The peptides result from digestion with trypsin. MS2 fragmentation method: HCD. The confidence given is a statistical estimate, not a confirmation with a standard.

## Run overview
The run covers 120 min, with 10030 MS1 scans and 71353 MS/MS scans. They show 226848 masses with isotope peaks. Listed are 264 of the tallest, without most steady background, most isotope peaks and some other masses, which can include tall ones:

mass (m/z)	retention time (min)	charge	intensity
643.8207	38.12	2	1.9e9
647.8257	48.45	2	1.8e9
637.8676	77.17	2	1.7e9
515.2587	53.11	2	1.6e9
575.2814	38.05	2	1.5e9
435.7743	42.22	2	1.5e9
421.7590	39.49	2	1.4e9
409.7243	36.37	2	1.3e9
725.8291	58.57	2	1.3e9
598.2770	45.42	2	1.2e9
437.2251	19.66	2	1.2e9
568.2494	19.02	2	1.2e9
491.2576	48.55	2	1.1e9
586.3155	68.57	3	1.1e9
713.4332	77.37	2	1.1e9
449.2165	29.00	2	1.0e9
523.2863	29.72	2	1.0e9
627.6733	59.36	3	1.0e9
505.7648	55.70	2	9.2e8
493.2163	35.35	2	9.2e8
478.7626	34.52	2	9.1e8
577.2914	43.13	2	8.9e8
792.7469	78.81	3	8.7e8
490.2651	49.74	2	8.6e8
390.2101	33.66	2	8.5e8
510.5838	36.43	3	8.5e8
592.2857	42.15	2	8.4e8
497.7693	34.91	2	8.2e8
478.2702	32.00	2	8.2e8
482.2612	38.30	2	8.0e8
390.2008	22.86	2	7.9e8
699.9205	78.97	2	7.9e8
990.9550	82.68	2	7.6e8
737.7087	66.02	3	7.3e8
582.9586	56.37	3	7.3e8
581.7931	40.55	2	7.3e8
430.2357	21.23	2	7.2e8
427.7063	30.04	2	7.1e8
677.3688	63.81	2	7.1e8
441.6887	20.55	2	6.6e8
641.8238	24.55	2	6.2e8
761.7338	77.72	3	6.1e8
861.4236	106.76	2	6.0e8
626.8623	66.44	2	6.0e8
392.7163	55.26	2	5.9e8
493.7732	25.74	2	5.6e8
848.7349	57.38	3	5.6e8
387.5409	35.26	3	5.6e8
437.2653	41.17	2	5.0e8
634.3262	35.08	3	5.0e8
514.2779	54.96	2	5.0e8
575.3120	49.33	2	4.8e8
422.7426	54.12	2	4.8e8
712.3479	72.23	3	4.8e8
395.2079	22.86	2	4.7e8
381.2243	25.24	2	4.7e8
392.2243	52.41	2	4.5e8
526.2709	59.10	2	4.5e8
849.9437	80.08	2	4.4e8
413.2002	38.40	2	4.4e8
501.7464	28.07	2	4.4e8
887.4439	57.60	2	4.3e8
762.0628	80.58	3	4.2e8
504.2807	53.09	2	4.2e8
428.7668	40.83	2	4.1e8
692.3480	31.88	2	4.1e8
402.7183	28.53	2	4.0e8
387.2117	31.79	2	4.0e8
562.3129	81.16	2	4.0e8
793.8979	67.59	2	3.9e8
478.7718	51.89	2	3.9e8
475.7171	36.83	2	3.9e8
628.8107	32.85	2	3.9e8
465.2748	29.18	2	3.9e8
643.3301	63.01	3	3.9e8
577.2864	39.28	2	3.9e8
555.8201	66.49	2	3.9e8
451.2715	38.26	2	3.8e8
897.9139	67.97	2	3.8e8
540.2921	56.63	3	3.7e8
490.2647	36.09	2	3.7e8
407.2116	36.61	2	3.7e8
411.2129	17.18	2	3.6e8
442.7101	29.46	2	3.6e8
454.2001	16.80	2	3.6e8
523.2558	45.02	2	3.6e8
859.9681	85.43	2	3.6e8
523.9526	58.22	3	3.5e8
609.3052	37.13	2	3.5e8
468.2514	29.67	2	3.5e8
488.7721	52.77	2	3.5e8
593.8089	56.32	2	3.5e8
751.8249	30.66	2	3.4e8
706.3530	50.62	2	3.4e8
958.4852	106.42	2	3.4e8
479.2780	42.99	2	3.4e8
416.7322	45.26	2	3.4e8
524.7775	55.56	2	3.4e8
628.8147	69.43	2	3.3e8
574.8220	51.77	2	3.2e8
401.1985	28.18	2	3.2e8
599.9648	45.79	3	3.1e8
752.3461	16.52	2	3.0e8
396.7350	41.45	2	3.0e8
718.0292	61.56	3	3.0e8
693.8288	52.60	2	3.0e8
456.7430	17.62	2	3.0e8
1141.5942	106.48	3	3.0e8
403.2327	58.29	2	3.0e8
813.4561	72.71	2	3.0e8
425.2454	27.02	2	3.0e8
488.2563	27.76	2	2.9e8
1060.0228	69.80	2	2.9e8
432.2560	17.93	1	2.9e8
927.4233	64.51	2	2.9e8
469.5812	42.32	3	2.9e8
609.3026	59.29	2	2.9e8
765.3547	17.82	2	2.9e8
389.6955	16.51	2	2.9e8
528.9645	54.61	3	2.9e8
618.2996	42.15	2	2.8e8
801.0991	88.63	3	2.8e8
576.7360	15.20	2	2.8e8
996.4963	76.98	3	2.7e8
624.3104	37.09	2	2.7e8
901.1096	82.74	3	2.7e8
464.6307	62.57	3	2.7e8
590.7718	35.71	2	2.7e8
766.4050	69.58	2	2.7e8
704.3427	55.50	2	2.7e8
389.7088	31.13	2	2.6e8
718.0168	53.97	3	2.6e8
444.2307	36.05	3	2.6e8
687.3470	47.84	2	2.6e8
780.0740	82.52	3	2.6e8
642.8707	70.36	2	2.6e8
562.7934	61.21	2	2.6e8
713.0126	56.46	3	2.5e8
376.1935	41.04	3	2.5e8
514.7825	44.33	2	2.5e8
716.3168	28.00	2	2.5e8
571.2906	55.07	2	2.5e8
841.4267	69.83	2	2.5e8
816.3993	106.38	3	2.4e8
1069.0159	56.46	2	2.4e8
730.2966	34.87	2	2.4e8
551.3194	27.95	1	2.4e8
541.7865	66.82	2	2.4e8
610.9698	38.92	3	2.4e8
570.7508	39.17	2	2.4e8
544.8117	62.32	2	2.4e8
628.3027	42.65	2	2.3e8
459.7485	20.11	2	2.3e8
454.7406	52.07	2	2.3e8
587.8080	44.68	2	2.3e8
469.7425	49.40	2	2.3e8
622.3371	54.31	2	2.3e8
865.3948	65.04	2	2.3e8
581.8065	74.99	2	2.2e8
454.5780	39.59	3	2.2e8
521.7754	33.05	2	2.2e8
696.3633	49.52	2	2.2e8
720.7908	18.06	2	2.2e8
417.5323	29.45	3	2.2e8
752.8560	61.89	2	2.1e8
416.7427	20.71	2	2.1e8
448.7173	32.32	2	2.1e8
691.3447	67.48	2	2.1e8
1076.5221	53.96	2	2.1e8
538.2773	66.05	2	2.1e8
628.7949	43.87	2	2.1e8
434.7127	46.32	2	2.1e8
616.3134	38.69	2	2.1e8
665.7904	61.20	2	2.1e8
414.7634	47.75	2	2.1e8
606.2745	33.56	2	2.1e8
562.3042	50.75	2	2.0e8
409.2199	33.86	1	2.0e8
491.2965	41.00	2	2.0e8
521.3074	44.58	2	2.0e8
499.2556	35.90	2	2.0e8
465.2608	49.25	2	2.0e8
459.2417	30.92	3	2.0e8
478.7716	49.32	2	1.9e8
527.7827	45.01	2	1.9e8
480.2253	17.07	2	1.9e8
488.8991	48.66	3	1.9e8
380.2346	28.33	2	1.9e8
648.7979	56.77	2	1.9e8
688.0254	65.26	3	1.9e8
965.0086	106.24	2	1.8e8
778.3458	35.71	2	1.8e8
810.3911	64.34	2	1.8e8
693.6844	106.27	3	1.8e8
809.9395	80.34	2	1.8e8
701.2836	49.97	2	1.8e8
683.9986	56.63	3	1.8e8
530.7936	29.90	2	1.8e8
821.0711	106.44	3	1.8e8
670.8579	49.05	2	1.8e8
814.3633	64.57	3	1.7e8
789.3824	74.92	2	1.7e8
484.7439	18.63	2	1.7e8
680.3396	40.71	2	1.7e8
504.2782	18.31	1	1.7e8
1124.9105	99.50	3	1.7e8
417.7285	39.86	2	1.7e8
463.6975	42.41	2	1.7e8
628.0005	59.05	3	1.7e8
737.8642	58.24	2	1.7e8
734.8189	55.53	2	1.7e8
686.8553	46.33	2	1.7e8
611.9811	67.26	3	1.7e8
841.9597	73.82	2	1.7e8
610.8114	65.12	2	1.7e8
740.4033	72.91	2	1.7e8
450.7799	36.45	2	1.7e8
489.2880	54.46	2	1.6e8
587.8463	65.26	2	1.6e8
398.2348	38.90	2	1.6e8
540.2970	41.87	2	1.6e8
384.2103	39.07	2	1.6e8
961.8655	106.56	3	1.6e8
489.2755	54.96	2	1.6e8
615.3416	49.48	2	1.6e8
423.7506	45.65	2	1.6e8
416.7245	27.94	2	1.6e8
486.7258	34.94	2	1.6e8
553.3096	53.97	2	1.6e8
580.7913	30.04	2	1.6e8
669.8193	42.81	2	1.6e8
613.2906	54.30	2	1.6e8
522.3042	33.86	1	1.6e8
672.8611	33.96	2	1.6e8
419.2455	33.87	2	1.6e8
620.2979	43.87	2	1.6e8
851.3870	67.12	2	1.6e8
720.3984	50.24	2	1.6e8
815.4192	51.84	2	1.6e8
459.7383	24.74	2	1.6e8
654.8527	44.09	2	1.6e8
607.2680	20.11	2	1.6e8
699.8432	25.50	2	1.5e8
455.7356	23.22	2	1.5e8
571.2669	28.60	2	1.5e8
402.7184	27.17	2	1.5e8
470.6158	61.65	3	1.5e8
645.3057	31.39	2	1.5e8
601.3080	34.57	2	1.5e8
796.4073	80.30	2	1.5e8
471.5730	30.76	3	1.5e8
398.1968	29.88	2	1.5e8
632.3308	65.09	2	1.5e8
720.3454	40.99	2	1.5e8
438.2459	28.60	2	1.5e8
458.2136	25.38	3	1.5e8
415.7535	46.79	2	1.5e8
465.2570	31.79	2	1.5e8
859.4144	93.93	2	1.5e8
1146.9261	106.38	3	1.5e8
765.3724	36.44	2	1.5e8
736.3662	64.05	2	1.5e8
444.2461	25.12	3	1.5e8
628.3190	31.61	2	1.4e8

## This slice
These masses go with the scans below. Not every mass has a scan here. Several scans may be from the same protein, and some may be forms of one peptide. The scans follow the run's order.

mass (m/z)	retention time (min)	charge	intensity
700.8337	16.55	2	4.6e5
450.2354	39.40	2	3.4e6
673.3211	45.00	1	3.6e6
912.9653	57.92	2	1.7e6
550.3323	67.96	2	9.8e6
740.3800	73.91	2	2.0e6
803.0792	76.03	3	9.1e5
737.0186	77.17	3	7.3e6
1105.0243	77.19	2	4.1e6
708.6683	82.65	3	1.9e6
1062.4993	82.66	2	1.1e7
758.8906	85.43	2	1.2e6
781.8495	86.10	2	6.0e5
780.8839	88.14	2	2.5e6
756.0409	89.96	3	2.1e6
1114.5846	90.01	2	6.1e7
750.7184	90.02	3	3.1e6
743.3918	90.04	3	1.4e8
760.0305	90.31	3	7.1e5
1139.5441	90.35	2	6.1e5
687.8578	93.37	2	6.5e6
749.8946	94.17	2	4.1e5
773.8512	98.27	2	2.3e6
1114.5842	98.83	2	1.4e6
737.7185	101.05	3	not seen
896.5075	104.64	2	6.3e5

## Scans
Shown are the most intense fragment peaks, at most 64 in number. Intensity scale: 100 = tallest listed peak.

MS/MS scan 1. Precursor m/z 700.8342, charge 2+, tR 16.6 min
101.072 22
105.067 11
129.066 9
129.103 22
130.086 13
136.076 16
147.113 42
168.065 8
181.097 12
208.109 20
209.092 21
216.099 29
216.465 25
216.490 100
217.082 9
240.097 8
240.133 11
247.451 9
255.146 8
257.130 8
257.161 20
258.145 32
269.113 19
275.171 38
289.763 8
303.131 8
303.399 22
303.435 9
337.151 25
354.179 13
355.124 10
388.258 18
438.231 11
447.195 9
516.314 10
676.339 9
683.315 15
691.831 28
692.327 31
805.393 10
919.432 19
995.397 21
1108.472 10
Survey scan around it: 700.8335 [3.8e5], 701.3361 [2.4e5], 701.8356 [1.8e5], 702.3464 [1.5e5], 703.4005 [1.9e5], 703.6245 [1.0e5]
Top hit: QPQQNEC[+57.0215]QIQK
Probability correct: 0.99
Identified fragments:
  101.072 a(1)
  129.103 y(1)-H2O
  130.086 y(1)-NH3
  147.113 y(1)
  208.109 b(2)-H2O
  209.092 b(2)-NH3
  257.161 y(2)-H2O
  258.145 y(2)-NH3
  275.171 y(2)
  337.151 b(3)-NH3
  354.179 b(3)
  388.258 y(3)
  516.314 y(4)
  676.339 y(5)
  691.831 p-H2O++
  692.327 p-NH3++
  805.393 y(6)
  919.432 y(7)
  995.397 b(8)-H2O
  1108.472 b(9)-H2O

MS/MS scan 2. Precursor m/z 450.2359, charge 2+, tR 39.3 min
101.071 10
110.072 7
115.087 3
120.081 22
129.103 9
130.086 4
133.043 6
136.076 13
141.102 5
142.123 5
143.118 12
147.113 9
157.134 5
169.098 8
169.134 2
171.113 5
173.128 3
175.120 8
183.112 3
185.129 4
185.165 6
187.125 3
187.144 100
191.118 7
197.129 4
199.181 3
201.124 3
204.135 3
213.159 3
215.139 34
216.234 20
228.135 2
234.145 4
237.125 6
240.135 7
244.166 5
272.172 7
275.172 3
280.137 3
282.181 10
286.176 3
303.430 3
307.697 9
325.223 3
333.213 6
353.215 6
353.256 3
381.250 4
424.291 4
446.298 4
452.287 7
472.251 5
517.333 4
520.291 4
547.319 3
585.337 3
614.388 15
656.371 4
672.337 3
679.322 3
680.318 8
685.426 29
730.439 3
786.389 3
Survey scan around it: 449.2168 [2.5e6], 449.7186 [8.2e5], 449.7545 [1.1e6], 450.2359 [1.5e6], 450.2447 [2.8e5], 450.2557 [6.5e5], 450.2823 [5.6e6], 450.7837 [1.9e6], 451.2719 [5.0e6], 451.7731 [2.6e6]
Top hit: INYSFAGK
Probability correct: 0.90
Identified fragments:
  120.081 imm(F)
  129.103 y(1)-H2O
  130.086 y(1)-NH3
  136.076 imm(Y)
  147.113 y(1)
  204.135 y(2)
  228.135 b(2)
  275.172 y(3)
  672.337 y(6)
Looks chimeric with: TIAPALVSK/2 at m/z 450.28, with b(2) 215.139, y(2) 234.145, b(3) 286.176, y(3) 333.213, y(4) 446.298, y(5) 517.333, y(6) 614.388, y(7) 685.426

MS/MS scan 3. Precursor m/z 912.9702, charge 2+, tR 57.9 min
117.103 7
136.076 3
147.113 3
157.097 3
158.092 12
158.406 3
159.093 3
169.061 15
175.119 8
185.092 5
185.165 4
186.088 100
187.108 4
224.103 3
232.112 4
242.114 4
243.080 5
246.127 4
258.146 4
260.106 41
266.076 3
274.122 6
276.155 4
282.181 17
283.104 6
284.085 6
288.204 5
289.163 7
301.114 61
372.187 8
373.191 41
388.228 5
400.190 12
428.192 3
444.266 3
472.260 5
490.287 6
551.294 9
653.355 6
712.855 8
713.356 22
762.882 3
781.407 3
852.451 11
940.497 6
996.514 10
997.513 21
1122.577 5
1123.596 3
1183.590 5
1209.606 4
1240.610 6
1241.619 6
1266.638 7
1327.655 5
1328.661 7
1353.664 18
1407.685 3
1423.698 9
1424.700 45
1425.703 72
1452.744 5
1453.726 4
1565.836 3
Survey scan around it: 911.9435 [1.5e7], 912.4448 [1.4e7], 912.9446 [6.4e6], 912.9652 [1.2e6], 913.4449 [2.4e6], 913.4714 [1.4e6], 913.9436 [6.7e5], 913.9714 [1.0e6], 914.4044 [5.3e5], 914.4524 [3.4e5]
Top hit: VC[+57.0215]LVSGSGNVAQYTIEK
Probability correct: 0.90
Identified fragments:
  136.076 imm(Y)
  147.113 y(1)
  232.112 a(2)
  258.146 y(2)-H2O
  260.106 b(2)
  276.155 y(2)
  373.191 b(3)
  444.266 a(4)
  472.260 b(4)
  490.287 y(4)
  653.355 y(5)
  781.407 y(6)
  852.451 y(7)
  1122.577 y(10)
  1209.606 y(11)
  1266.638 y(12)
  1353.664 y(13)
  1452.744 y(14)
  1565.836 y(15)

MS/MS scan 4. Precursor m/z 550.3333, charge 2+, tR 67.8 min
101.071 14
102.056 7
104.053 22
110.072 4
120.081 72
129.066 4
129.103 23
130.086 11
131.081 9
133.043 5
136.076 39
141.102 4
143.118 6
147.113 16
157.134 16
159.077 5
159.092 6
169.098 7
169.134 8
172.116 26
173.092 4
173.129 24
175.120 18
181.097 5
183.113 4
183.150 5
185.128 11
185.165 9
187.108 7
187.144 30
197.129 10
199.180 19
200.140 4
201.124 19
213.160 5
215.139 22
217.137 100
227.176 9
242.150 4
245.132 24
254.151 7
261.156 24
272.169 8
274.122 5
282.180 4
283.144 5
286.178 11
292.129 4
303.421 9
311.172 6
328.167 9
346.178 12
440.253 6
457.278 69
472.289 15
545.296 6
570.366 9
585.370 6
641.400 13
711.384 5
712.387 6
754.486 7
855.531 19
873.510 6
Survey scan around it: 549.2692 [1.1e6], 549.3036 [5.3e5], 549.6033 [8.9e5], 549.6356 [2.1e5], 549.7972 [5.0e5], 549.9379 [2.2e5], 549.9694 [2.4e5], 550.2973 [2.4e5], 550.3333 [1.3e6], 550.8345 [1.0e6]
Top hit: MITLAIPVNK
Probability correct: 0.99
Identified fragments:
  104.053 imm(M)
  129.103 y(1)-H2O
  130.086 y(1)-NH3
  147.113 y(1)
  217.137 a(2)
  245.132 b(2)
  261.156 y(2)
  282.180 internal AIP
  286.178 internal TLA
  311.172 internal PVN
  328.167 b(3)-H2O
  346.178 b(3)
  440.253 y(4)-NH3
  457.278 y(4)
  570.366 y(5)
  641.400 y(6)
  754.486 y(7)
  855.531 y(8)

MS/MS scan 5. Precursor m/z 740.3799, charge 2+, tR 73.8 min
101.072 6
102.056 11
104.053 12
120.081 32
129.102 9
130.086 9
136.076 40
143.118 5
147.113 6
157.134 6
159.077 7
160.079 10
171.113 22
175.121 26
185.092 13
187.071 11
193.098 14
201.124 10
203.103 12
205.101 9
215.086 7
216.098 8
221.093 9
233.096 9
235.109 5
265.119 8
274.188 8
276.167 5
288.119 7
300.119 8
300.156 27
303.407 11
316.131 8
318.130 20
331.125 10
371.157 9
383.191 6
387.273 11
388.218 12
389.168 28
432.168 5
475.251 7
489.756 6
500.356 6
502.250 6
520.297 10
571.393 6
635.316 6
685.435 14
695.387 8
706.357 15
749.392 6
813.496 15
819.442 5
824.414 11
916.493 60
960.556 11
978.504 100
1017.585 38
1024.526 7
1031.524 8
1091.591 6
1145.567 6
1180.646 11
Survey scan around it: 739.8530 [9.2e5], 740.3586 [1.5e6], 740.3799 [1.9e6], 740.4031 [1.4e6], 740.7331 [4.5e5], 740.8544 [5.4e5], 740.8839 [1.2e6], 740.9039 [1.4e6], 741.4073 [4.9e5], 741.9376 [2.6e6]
Top hit: TTDALPGEFPYLR
Probability correct: 0.99
Identified fragments:
  102.056 imm(E)
  120.081 imm(F)
  136.076 imm(Y)
  175.121 y(1)
  185.092 b(2)-H2O
  203.103 b(2)
  288.119 internal TDA
  300.119 b(3)-H2O
  318.130 b(3)
  371.157 b(4)-H2O
  389.168 b(4)
  489.756 y(8)++
  502.250 b(5)
  695.387 y(5)
  978.504 y(8)
  1091.591 y(9)
Looks chimeric with: LGEYGFQNAILVR/2 at m/z 740.40, with b(2) 171.113, y(2) 274.188, b(3) 300.156, y(3) 387.273, y(4) 500.356, y(5) 571.393, y(6) 685.435, y(7) 813.496, y(9) 1017.585, y(10) 1180.646

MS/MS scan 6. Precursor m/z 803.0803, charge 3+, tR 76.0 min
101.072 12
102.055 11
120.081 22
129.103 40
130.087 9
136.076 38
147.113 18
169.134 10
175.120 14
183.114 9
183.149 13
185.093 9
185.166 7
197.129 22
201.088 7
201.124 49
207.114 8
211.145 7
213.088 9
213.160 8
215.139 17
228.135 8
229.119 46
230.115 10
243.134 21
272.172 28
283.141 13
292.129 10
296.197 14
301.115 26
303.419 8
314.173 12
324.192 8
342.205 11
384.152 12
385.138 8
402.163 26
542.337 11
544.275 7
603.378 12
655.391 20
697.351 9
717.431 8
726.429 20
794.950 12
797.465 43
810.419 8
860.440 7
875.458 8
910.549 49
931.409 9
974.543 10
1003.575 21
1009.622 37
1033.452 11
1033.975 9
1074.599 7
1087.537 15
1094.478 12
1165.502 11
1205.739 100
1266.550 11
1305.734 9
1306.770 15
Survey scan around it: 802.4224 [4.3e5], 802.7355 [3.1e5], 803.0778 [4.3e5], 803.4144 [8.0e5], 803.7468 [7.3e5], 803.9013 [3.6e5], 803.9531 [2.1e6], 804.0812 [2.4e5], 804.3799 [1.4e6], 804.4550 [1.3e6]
Top hit: EVLEAFAAC[+57.0215]NDLAPLHNPANLK
Probability correct: 0.90
Identified fragments:
  102.055 a(1)
  120.081 imm(F)
  129.103 y(1)-H2O
  130.087 y(1)-NH3
  147.113 y(1)
  201.124 a(2)
  229.119 b(2)
  324.192 b(3)-H2O
  342.205 b(3)
  542.337 y(5)
  1003.575 y(9)
  1074.599 y(10)

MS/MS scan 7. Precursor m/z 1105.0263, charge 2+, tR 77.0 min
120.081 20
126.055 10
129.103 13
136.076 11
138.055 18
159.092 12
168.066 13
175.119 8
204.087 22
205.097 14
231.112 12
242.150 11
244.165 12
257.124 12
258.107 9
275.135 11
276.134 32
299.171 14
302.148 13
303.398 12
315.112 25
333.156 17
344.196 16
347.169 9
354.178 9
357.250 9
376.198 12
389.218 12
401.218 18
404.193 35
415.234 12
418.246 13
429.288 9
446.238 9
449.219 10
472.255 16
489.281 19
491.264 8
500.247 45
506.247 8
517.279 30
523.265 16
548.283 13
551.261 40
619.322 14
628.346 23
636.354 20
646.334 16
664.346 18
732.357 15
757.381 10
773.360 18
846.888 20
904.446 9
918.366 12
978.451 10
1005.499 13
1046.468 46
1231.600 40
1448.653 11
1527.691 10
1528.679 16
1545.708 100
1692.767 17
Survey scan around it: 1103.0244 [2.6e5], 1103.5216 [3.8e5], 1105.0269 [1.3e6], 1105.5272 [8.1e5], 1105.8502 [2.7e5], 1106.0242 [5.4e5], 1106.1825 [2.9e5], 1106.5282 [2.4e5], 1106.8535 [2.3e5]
Top hit: GAIGFAFPGC[+57.0215]PETFEKPQQQ
Probability correct: 0.99
Identified fragments:
  120.081 imm(F)
  205.097 internal GF
  242.150 b(3)
  257.124 y(2)-H2O
  258.107 y(2)-NH3
  275.135 y(2)
  276.134 internal GFA
  299.171 b(4)
  302.148 internal FPG
  315.112 internal PGC[+57.0215]
  354.178 internal PQQ
  389.218 internal AIGF
  418.246 a(5)
  446.238 b(5)
  489.281 a(6)
  500.247 y(4)
  517.279 b(6)
  628.346 y(5)
  636.354 a(7)
  646.334 b(7)-H2O
  664.346 b(7)
  732.357 internal PETFEK
  757.381 y(6)
  773.360 y(13)++
  846.888 y(14)++
  904.446 y(7)
  978.451 b(10)
  1005.499 y(8)
  1231.600 y(10)
  1448.653 y(12)
  1527.691 y(13)-H2O
  1528.679 y(13)-NH3
  1545.708 y(13)
  1692.767 y(14)

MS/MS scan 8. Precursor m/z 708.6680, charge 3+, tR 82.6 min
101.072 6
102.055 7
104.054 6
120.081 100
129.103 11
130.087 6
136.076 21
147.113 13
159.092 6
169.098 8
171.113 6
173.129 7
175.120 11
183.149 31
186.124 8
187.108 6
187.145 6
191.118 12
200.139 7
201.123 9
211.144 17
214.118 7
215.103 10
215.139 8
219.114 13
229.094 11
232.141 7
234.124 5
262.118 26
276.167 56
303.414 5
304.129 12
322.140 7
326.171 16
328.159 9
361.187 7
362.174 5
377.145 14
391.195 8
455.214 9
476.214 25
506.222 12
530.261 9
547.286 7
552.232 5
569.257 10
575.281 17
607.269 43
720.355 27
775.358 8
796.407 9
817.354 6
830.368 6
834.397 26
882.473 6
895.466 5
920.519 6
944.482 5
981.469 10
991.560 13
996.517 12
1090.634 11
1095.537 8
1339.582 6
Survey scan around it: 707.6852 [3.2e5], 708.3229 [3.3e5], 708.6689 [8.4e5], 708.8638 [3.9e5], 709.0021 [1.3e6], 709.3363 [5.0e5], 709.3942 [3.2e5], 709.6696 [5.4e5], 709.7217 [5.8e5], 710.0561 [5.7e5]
Top hit: VDFNVPLDENFNITDDTR
Probability correct: 0.99
Identified fragments:
  102.055 imm(E)
  120.081 imm(F)
  175.120 y(1)
  183.149 internal PL-CO
  186.124 internal NV-CO
  187.108 a(2)
  187.145 internal IT-CO
  211.144 internal PL
  214.118 internal NV
  215.103 b(2)
  215.139 internal IT
  234.124 internal FN-CO
  262.118 internal FN
  276.167 y(2)
  326.171 internal PLD
  361.187 internal FNV
  362.174 b(3)
  377.145 internal DFN
  391.195 y(3)
  455.214 internal PLDE
  476.214 b(4)
  506.222 y(4)
  547.286 a(5)
  569.257 internal PLDEN
  575.281 b(5)
  607.269 y(5)
  720.355 y(6)
  775.358 y(13)++
  834.397 y(7)
  981.469 y(8)
  1339.582 y(11)

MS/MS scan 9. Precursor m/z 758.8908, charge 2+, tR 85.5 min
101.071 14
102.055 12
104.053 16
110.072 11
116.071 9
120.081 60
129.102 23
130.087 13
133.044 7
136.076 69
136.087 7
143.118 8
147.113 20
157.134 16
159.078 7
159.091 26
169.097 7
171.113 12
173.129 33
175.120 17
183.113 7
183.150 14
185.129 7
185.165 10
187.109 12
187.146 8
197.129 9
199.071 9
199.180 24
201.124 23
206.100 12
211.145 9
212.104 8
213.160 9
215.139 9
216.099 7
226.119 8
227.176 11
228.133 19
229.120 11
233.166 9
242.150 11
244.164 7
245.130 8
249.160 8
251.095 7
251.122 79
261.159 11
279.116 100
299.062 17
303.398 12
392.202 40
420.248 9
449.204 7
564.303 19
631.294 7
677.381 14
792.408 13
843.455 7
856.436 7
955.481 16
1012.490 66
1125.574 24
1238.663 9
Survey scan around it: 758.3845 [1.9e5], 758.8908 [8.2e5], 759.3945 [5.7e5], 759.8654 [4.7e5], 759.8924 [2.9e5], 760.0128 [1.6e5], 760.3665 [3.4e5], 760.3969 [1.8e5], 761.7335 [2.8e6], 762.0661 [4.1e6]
Top hit: MFLLGYDIGSSSVK
Probability correct: 0.99
Identified fragments:
  104.053 imm(M)
  120.081 imm(F)
  129.102 y(1)-H2O
  130.087 y(1)-NH3
  136.076 imm(Y)
  143.118 internal LG-CO
  147.113 y(1)
  169.097 internal SV-H2O
  171.113 internal LG
  187.109 internal SV
  199.180 internal LL-CO
  201.124 internal DI-CO
  227.176 internal LL
  229.120 internal DI
  233.166 internal FL-CO
  251.122 a(2)
  261.159 internal FL
  279.116 b(2)
  392.202 b(3)
  420.248 y(4)
  449.204 internal LGYD
  564.303 y(6)
  677.381 y(7)
  792.408 y(8)
  955.481 y(9)
  1012.490 y(10)
  1125.574 y(11)
  1238.663 y(12)

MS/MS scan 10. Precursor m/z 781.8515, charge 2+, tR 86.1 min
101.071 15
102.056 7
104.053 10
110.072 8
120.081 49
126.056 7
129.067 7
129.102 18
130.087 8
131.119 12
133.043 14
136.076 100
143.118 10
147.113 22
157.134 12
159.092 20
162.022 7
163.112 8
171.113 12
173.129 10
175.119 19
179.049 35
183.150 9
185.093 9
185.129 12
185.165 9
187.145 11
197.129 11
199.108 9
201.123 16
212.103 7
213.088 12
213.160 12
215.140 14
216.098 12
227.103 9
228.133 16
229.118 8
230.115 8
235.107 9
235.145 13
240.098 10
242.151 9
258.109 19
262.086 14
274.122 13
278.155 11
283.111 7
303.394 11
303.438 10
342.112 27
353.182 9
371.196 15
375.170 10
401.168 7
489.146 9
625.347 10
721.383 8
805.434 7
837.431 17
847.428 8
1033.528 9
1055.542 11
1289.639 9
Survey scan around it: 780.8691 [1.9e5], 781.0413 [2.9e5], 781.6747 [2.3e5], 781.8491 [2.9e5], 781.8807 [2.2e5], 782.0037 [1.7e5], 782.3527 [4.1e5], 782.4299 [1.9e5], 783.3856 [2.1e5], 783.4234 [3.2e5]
Top hit: QELYEAILNM[+15.9949]YC[+57.0215]
Probability correct: 0.95
Identified fragments:
  101.071 a(1)
  102.056 imm(E)
  104.053 imm(M)
  133.043 imm(C(cam))
  136.076 imm(Y)
  179.049 y(1)
  230.115 a(2)
  240.098 b(2)-H2O
  258.109 b(2)
  342.112 y(2)
  353.182 b(3)-H2O
  371.196 b(3)
  375.170 internal LNM[+15.9949]
  489.146 y(3)
  847.428 b(7)

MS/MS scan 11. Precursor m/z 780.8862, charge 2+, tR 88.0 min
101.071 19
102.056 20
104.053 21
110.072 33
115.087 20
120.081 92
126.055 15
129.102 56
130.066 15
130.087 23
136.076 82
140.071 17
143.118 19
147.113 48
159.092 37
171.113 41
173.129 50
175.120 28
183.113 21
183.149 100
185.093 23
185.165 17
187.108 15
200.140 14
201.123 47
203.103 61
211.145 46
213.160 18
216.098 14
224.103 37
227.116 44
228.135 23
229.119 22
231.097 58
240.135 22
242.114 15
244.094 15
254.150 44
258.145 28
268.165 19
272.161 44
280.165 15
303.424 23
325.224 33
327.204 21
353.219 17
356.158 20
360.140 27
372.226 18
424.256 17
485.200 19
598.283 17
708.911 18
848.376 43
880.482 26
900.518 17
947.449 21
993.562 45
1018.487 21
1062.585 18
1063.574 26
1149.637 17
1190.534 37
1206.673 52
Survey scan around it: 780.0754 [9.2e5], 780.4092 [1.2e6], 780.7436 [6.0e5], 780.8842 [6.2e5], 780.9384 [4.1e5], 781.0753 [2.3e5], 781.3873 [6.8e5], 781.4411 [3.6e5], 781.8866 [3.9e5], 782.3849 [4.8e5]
Top hit: IGTVGDAVSYIEEHA
Probability correct: 0.99
Identified fragments:
  102.056 imm(E)
  110.072 imm(H)
  136.076 imm(Y)
  143.118 a(2)
  171.113 b(2)
  227.116 y(2)
  240.135 internal GTV-H2O
  244.094 internal GDA
  254.150 b(3)-H2O
  258.145 internal GTV
  272.161 b(3)
  353.219 b(4)-H2O
  356.158 y(3)
  485.200 y(4)
  598.283 y(5)
  848.376 y(7)
  947.449 y(8)
  1018.487 y(9)
  1190.534 y(11)

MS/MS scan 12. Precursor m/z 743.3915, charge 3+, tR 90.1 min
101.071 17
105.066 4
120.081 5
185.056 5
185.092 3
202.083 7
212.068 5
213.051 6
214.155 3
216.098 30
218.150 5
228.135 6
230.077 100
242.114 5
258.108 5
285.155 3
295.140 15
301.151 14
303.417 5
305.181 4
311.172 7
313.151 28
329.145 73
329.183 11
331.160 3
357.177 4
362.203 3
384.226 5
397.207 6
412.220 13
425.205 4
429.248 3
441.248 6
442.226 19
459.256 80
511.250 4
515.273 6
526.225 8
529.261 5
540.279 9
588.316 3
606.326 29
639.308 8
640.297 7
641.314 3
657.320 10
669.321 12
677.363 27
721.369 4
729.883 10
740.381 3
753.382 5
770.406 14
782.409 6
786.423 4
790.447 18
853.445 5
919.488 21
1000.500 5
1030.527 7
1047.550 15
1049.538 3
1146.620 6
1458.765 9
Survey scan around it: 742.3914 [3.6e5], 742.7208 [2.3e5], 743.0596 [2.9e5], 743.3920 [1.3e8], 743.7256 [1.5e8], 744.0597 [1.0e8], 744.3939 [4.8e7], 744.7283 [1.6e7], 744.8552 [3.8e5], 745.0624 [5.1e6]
Top hit: DNVISQIPSQVQELAFPGSAK
Probability correct: 0.99
Identified fragments:
  101.071 imm(Q)
  120.081 imm(F)
  185.092 internal PS
  202.083 a(2)
  212.068 b(2)-H2O
  213.051 b(2)-NH3
  216.098 internal SQ
  218.150 y(2)
  228.135 internal QV
  230.077 b(2)
  242.114 internal PGS
  258.108 internal QE
  295.140 internal PSQ-H2O
  301.151 a(3)
  305.181 y(3)
  311.172 internal ISQ-H2O
  313.151 internal PSQ
  329.145 b(3)
  329.183 internal ISQ
  357.177 internal VQE
  362.203 y(4)
  412.220 internal PSQV
  425.205 b(4)-NH3
  429.248 internal LAFP
  441.248 y(5)-H2O
  442.226 b(4)
  459.256 y(5)
  511.250 b(5)-H2O
  515.273 y(10)-H2O++
  529.261 b(5)
  540.279 internal PSQVQ
  588.316 y(6)-H2O
  606.326 y(6)
  639.308 b(6)-H2O
  640.297 b(6)-NH3
  657.320 b(6)
  669.321 internal PSQVQE
  677.363 y(7)
  721.369 y(14)-NH3++
  729.883 y(14)++
  753.382 b(7)-NH3
  770.406 b(7)
  786.423 y(15)++
  790.447 y(8)
  919.488 y(9)
  1030.527 y(10)-NH3
  1047.550 y(10)
  1146.620 y(11)
  1458.765 y(14)

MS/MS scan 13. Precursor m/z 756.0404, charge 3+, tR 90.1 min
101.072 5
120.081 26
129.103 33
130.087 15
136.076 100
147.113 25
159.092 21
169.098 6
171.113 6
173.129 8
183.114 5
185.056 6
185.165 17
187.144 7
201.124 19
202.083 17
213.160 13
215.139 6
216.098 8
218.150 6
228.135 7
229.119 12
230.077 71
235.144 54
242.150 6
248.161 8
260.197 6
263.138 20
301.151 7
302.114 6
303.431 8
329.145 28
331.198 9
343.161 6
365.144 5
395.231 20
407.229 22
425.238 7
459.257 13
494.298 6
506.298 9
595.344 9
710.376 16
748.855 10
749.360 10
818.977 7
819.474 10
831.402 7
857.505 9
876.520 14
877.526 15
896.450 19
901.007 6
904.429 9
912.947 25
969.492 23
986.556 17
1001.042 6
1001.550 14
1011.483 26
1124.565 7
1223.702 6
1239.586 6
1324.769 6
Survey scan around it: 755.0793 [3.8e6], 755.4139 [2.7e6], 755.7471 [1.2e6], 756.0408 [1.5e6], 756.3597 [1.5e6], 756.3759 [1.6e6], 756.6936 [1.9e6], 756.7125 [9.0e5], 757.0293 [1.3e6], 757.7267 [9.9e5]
Top hit: DNVISQIPSQVQELAFPGSAK with a calcium ion in place of two protons (+37.947 Da); the site is not settled
Probability correct: 0.40
Could also be: none of these [0.60]
Identified fragments:
  101.072 imm(Q)
  120.081 imm(F)
  129.103 y(1)-H2O
  130.087 y(1)-NH3
  147.113 y(1)
  201.124 y(2)-NH3
  202.083 a(2)
  216.098 internal GSA
  218.150 y(2)
  230.077 b(2)
  301.151 a(3)
  329.145 b(3)
  459.257 y(5)
  748.855 y(14)++
  749.360 y(14)++ isotope
  904.429 y(17)-NH3++
  912.947 y(17)++
  969.492 y(18)++

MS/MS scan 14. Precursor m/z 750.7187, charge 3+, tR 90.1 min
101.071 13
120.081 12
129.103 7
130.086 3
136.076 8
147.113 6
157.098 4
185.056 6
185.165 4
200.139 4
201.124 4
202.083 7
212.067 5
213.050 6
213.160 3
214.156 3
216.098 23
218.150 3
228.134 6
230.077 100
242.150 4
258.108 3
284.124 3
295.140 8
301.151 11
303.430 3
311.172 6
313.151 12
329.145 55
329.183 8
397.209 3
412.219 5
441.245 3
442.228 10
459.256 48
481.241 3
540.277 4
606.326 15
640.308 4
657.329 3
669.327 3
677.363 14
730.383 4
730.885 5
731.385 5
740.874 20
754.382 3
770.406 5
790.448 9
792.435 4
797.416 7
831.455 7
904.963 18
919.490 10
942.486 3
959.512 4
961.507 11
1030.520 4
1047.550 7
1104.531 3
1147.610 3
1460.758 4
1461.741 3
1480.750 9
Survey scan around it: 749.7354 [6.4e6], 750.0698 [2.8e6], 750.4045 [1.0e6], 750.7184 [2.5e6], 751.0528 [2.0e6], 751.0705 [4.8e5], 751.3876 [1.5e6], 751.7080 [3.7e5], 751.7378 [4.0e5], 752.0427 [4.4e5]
Top hit: no peptide assigned

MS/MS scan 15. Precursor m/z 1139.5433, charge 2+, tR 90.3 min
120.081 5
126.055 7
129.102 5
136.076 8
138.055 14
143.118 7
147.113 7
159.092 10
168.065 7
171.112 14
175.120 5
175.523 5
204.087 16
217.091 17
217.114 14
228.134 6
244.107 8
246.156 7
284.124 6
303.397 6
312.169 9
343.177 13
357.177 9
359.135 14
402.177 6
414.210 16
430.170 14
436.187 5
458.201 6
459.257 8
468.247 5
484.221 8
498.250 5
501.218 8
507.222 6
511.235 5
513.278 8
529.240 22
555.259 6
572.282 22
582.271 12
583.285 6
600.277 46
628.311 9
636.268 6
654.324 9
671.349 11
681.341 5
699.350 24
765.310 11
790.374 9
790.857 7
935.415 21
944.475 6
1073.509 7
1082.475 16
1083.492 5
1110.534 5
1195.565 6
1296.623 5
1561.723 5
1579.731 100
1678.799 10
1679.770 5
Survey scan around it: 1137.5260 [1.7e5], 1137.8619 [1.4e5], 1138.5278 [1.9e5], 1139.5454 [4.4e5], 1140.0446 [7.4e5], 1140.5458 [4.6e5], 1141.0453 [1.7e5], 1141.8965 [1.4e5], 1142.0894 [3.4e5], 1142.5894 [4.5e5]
Top hit: AVADGWVPGETLFGIEEAC[+57.0215]EK
Probability correct: 0.99
Identified fragments:
  120.081 imm(F)
  129.102 y(1)-H2O
  143.118 a(2)
  147.113 y(1)
  159.092 imm(W)
  171.112 b(2)
  244.107 internal GW
  284.124 internal PGE
  343.177 internal GWV
  357.177 b(4)
  359.135 internal DGW
  430.170 internal ADGW
  436.187 y(3)
  458.201 internal DGWV
  507.222 y(4)
  572.282 a(6)
  582.271 b(6)-H2O
  600.277 b(6)
  636.268 y(5)
  671.349 a(7)
  681.341 b(7)-H2O
  699.350 b(7)
  765.310 y(6)
  790.374 y(14)++
  935.415 y(8)
  1082.475 y(9)
  1195.565 y(10)
  1296.623 y(11)
  1561.723 y(14)-H2O
  1579.731 y(14)
  1678.799 y(15)

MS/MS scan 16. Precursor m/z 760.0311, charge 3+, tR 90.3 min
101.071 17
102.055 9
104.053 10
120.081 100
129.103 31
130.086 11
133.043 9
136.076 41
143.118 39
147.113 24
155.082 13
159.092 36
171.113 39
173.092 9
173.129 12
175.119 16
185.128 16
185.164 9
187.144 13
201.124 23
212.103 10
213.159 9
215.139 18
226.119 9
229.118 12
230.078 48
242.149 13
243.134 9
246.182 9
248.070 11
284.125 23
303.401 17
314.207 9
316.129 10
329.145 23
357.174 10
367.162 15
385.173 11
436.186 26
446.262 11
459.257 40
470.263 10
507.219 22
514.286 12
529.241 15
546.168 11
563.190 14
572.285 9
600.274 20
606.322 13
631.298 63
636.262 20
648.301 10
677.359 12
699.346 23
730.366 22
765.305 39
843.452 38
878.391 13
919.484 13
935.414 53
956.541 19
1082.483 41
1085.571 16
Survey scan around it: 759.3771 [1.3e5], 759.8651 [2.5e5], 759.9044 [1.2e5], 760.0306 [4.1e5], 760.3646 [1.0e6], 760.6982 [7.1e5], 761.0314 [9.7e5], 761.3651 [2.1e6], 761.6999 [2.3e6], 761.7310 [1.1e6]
The same neutral mass as scan 15, at another charge and at about the same time. Recurring here: that scan's b(7), y(1), y(3), y(4), y(5), y(6), y(8) and y(9).
Top hit: AVADGWVPGETLFGIEEAC[+57.0215]EK
Probability correct: 0.99
Identified fragments:
  102.055 imm(E)
  120.081 imm(F)
  129.103 y(1)-H2O
  130.086 y(1)-NH3
  133.043 imm(C(cam))
  143.118 a(2)
  147.113 y(1)
  159.092 imm(W)
  171.113 b(2)
  242.149 b(3)
  284.125 internal PGE
  357.174 b(4)
  385.173 internal PGET
  436.186 y(3)
  507.219 y(4)
  572.285 a(6)
  600.274 b(6)
  636.262 y(5)
  699.346 b(7)
  765.305 y(6)
  878.391 y(7)
  935.414 y(8)
  1082.483 y(9)

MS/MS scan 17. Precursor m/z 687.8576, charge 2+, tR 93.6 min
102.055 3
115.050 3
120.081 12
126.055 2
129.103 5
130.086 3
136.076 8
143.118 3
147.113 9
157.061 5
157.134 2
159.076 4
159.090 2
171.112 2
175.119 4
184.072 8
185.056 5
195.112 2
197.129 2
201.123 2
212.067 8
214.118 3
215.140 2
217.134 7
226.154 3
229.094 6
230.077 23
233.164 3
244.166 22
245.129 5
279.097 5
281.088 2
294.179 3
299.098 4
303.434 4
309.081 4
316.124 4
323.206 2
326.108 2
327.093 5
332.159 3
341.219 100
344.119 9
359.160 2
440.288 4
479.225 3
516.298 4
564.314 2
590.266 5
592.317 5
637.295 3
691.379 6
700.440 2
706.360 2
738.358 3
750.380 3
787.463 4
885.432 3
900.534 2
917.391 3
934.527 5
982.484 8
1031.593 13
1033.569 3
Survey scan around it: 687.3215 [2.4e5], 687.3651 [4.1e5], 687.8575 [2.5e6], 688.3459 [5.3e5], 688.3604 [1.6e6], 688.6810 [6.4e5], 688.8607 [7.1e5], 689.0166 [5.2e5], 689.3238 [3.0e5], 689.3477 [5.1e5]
Top hit: NN[+0.9840]NPFSFLVPPK
Probability correct: 0.55
Could also be: NNN[+0.9840]PFSFLVPPK [0.25]; N[+0.9840]NNPFSFLVPPK [0.20]
Too few site-determining ions to place the modification firmly.
Identified fragments, taking the likeliest candidate:
  120.081 imm(F)
  129.103 y(1)-H2O
  130.086 y(1)-NH3
  147.113 y(1)
  195.112 internal PP
  197.129 internal VP
  212.067 b(2)-H2O
  217.134 internal PF-CO
  226.154 y(2)-H2O
  230.077 b(2)
  244.166 y(2)
  245.129 internal PF
  294.179 internal VPP
  316.124 a(3)
  323.206 y(3)-H2O
  326.108 b(3)-H2O
  327.093 b(3)-NH3
  332.159 internal PFS
  341.219 y(3)
  344.119 b(3)
  440.288 y(4)
  479.225 internal PFSF
  516.298 y(9)++
  564.314 y(10)-H2O++
  592.317 internal PFSFL
  691.379 internal PFSFLV
  700.440 y(6)
  1031.593 y(9)

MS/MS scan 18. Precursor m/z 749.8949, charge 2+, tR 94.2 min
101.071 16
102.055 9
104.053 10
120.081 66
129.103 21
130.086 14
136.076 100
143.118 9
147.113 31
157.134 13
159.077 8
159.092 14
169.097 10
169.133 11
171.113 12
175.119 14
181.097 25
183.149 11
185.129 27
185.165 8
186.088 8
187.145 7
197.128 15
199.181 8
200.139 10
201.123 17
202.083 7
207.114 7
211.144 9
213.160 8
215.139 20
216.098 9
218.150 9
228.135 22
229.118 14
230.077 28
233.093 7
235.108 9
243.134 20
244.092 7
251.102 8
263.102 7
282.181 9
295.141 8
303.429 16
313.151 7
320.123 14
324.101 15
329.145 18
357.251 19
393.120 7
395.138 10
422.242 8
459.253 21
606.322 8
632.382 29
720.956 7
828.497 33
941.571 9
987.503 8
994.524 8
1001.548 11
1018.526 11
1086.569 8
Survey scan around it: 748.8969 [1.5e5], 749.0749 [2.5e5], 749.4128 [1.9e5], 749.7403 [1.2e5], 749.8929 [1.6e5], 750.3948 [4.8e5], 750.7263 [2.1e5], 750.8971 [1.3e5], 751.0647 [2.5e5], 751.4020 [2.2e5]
Top hit: YC[+57.0215]SFLPVPIAFGK
Probability correct: 0.99
Identified fragments:
  120.081 imm(F)
  129.103 y(1)-H2O
  130.086 y(1)-NH3
  136.076 imm(Y)
  147.113 y(1)
  282.181 internal PIA
  324.101 b(2)
  393.120 b(3)-H2O
  395.138 internal C[+57.0215]SF
  422.242 y(4)
  632.382 y(6)
  828.497 y(8)
  941.571 y(9)

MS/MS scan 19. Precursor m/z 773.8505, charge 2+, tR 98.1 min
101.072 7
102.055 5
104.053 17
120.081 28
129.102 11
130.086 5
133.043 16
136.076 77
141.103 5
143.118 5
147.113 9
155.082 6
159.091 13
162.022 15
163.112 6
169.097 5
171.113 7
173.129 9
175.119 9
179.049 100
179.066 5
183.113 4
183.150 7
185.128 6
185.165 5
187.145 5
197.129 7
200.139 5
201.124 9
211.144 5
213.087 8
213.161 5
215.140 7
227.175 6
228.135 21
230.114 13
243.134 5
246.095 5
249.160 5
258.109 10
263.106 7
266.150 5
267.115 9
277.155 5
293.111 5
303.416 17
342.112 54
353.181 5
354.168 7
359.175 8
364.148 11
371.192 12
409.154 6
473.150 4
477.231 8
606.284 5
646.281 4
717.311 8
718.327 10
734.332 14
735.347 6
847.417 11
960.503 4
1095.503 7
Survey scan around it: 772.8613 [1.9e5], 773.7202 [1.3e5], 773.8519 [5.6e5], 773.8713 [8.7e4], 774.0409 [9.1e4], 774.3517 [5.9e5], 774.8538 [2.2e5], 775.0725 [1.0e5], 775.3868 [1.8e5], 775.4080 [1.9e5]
Compared with scan 10, the neutral mass is about 16.00 Da lighter. Shared peaks include that scan's b(2), b(3), b(7), y(1) and y(2). Moved by the same mass: that scan's y(3) to 473.150.
Top hit: QELYEAILNMYC[+57.0215]
Probability correct: 0.99
Identified fragments:
  101.072 a(1)
  102.055 imm(E)
  104.053 imm(M)
  133.043 imm(C(cam))
  136.076 imm(Y)
  179.049 y(1)
  185.128 internal AI
  200.139 internal LN-CO
  215.140 internal EL-CO
  227.175 internal IL
  228.135 internal LN
  230.114 a(2)
  243.134 internal EL
  249.160 internal LY-CO
  258.109 b(2)
  277.155 internal LY
  293.111 internal YE
  342.112 y(2)
  353.181 b(3)-H2O
  354.168 b(3)-NH3
  359.175 internal LNM
  364.148 internal YEA
  371.192 b(3)
  409.154 internal NMY
  473.150 y(3)
  477.231 internal LYEA
  717.311 b(6)-NH3
  734.332 b(6)
  847.417 b(7)
  960.503 b(8)

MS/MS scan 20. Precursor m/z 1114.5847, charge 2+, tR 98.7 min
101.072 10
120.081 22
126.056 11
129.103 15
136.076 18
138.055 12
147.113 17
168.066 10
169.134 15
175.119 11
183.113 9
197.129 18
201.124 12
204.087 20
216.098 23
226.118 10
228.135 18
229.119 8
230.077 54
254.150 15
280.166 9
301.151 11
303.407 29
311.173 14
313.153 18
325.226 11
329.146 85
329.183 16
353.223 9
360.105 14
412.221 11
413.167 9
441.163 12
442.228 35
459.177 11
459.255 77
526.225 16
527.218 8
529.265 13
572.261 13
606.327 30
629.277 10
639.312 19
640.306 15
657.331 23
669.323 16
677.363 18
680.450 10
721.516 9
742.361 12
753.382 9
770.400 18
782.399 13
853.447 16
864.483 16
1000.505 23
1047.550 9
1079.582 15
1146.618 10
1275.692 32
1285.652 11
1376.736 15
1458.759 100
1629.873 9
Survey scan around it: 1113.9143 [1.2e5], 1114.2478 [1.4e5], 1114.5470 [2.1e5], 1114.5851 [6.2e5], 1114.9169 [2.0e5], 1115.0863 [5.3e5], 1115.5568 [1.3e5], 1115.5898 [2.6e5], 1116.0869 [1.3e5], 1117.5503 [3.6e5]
The same neutral mass as scan 12, in a different charge state, but 9 min later. Recurring here: that scan's b(5), b(7), y(5), y(6), y(7), y(10), y(11) and y(14).
Top hit: DNVISQIPSQVQELAFPGSAK
Probability correct: 0.99
Identified fragments:
  101.072 imm(Q)
  120.081 imm(F)
  129.103 y(1)-H2O
  147.113 y(1)
  201.124 y(2)-NH3
  216.098 internal SQ
  228.135 internal QV
  230.077 b(2)
  301.151 a(3)
  311.173 internal ISQ-H2O
  313.153 internal PSQ
  329.146 b(3)
  329.183 internal ISQ
  412.221 internal PSQV
  442.228 b(4)
  459.255 y(5)
  529.265 b(5)
  606.327 y(6)
  639.312 b(6)-H2O
  669.323 internal PSQVQE
  677.363 y(7)
  753.382 b(7)-NH3
  770.400 b(7)
  1047.550 y(10)
  1146.618 y(11)
  1458.759 y(14)

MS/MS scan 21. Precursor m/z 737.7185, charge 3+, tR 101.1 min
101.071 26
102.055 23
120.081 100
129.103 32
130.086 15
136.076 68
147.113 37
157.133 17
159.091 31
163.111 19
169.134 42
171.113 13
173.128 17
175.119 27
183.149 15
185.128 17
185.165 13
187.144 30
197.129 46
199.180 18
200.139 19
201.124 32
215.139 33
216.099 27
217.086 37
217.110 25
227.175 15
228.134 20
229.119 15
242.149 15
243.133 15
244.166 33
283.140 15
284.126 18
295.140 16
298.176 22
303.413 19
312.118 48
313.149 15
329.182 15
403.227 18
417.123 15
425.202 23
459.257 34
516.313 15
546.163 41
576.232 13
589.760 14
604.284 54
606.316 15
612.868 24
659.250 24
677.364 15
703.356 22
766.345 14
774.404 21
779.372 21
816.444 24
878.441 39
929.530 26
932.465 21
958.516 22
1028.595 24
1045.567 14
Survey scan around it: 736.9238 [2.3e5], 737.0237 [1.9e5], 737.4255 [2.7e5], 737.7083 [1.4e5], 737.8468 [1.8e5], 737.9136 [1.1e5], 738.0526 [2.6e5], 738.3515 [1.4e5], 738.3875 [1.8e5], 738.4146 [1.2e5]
Top hit: DN[-17.0265]VISQIPSQVQELAFPGSAK
Probability correct: 0.40
Could also be: none of these [0.60]
Identified fragments:
  101.071 imm(Q)
  102.055 imm(E)
  120.081 imm(F)
  129.103 y(1)-H2O
  130.086 y(1)-NH3
  147.113 y(1)
  200.139 y(2)-H2O
  201.124 y(2)-NH3
  216.099 internal GSA
  284.126 a(3)
  295.140 internal PSQ-H2O
  298.176 internal IPS
  312.118 b(3)
  313.149 internal PSQ
  329.182 internal ISQ
  425.202 b(4)
  459.257 y(5)
  606.316 y(6)
  677.364 y(7)

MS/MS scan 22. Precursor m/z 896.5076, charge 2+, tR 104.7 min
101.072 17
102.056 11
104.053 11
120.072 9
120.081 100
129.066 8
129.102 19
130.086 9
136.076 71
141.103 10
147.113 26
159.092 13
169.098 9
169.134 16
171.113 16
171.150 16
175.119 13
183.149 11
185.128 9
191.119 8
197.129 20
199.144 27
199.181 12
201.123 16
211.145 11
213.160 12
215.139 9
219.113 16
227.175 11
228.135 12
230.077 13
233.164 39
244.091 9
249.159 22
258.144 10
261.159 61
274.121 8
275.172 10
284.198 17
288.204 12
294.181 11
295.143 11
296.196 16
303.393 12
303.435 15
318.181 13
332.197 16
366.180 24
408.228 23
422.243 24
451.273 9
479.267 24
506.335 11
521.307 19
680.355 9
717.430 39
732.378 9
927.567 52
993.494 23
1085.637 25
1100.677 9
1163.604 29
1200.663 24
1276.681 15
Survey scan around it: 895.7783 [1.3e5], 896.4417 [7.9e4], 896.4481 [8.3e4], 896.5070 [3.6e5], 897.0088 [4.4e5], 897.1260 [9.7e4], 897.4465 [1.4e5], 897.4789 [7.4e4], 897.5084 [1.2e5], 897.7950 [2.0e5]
Top hit: IFFALDGTPLPVVFQK
Probability correct: 0.99
Identified fragments:
  101.072 imm(Q)
  120.081 imm(F)
  129.102 y(1)-H2O
  130.086 y(1)-NH3
  147.113 y(1)
  169.134 internal PV-CO
  171.150 internal VV-CO
  183.149 internal PL-CO
  185.128 internal AL
  191.119 internal FA-CO
  197.129 internal PV
  199.144 internal VV
  211.145 internal PL
  219.113 internal FA
  233.164 a(2)
  258.144 y(2)-NH3
  261.159 b(2)
  275.172 y(2)
  295.143 internal FF
  296.196 internal PVV
  332.197 internal FAL
  366.180 internal FFA
  408.228 b(3)
  422.243 y(3)
  451.273 a(4)
  479.267 b(4)
  506.335 internal PLPVV
  521.307 y(4)
  717.430 y(6)
  927.567 y(8)
  1085.637 y(10)
  1200.663 y(11)

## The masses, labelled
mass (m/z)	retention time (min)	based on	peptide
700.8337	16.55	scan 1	QPQQNEC[+57.0215]QIQK
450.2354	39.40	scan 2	INYSFAGK
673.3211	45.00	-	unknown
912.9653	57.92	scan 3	VC[+57.0215]LVSGSGNVAQYTIEK
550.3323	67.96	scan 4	MITLAIPVNK
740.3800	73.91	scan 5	TTDALPGEFPYLR
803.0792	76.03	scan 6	EVLEAFAAC[+57.0215]NDLAPLHNPANLK
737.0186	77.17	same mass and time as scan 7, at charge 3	GAIGFAFPGC[+57.0215]PETFEKPQQQ
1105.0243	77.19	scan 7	GAIGFAFPGC[+57.0215]PETFEKPQQQ
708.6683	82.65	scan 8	VDFNVPLDENFNITDDTR
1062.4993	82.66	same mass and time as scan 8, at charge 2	VDFNVPLDENFNITDDTR
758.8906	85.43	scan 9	MFLLGYDIGSSSVK
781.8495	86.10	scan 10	QELYEAILNM[+15.9949]YC[+57.0215]
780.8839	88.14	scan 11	IGTVGDAVSYIEEHA
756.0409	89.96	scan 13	DNVISQIPSQVQELAFPGSAK + a calcium ion in place of two protons (+37.947 Da) (site open) (only a guess)
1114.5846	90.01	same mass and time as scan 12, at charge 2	DNVISQIPSQVQELAFPGSAK
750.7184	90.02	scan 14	unknown
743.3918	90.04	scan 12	DNVISQIPSQVQELAFPGSAK
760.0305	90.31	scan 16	AVADGWVPGETLFGIEEAC[+57.0215]EK
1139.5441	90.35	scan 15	AVADGWVPGETLFGIEEAC[+57.0215]EK
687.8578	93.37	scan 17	NN[+0.9840]NPFSFLVPPK (site uncertain)
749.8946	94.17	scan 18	YC[+57.0215]SFLPVPIAFGK
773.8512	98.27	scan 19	QELYEAILNMYC[+57.0215]
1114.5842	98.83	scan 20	DNVISQIPSQVQELAFPGSAK
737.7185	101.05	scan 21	DN[-17.0265]VISQIPSQVQELAFPGSAK (only a guess)
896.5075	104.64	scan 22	IFFALDGTPLPVVFQK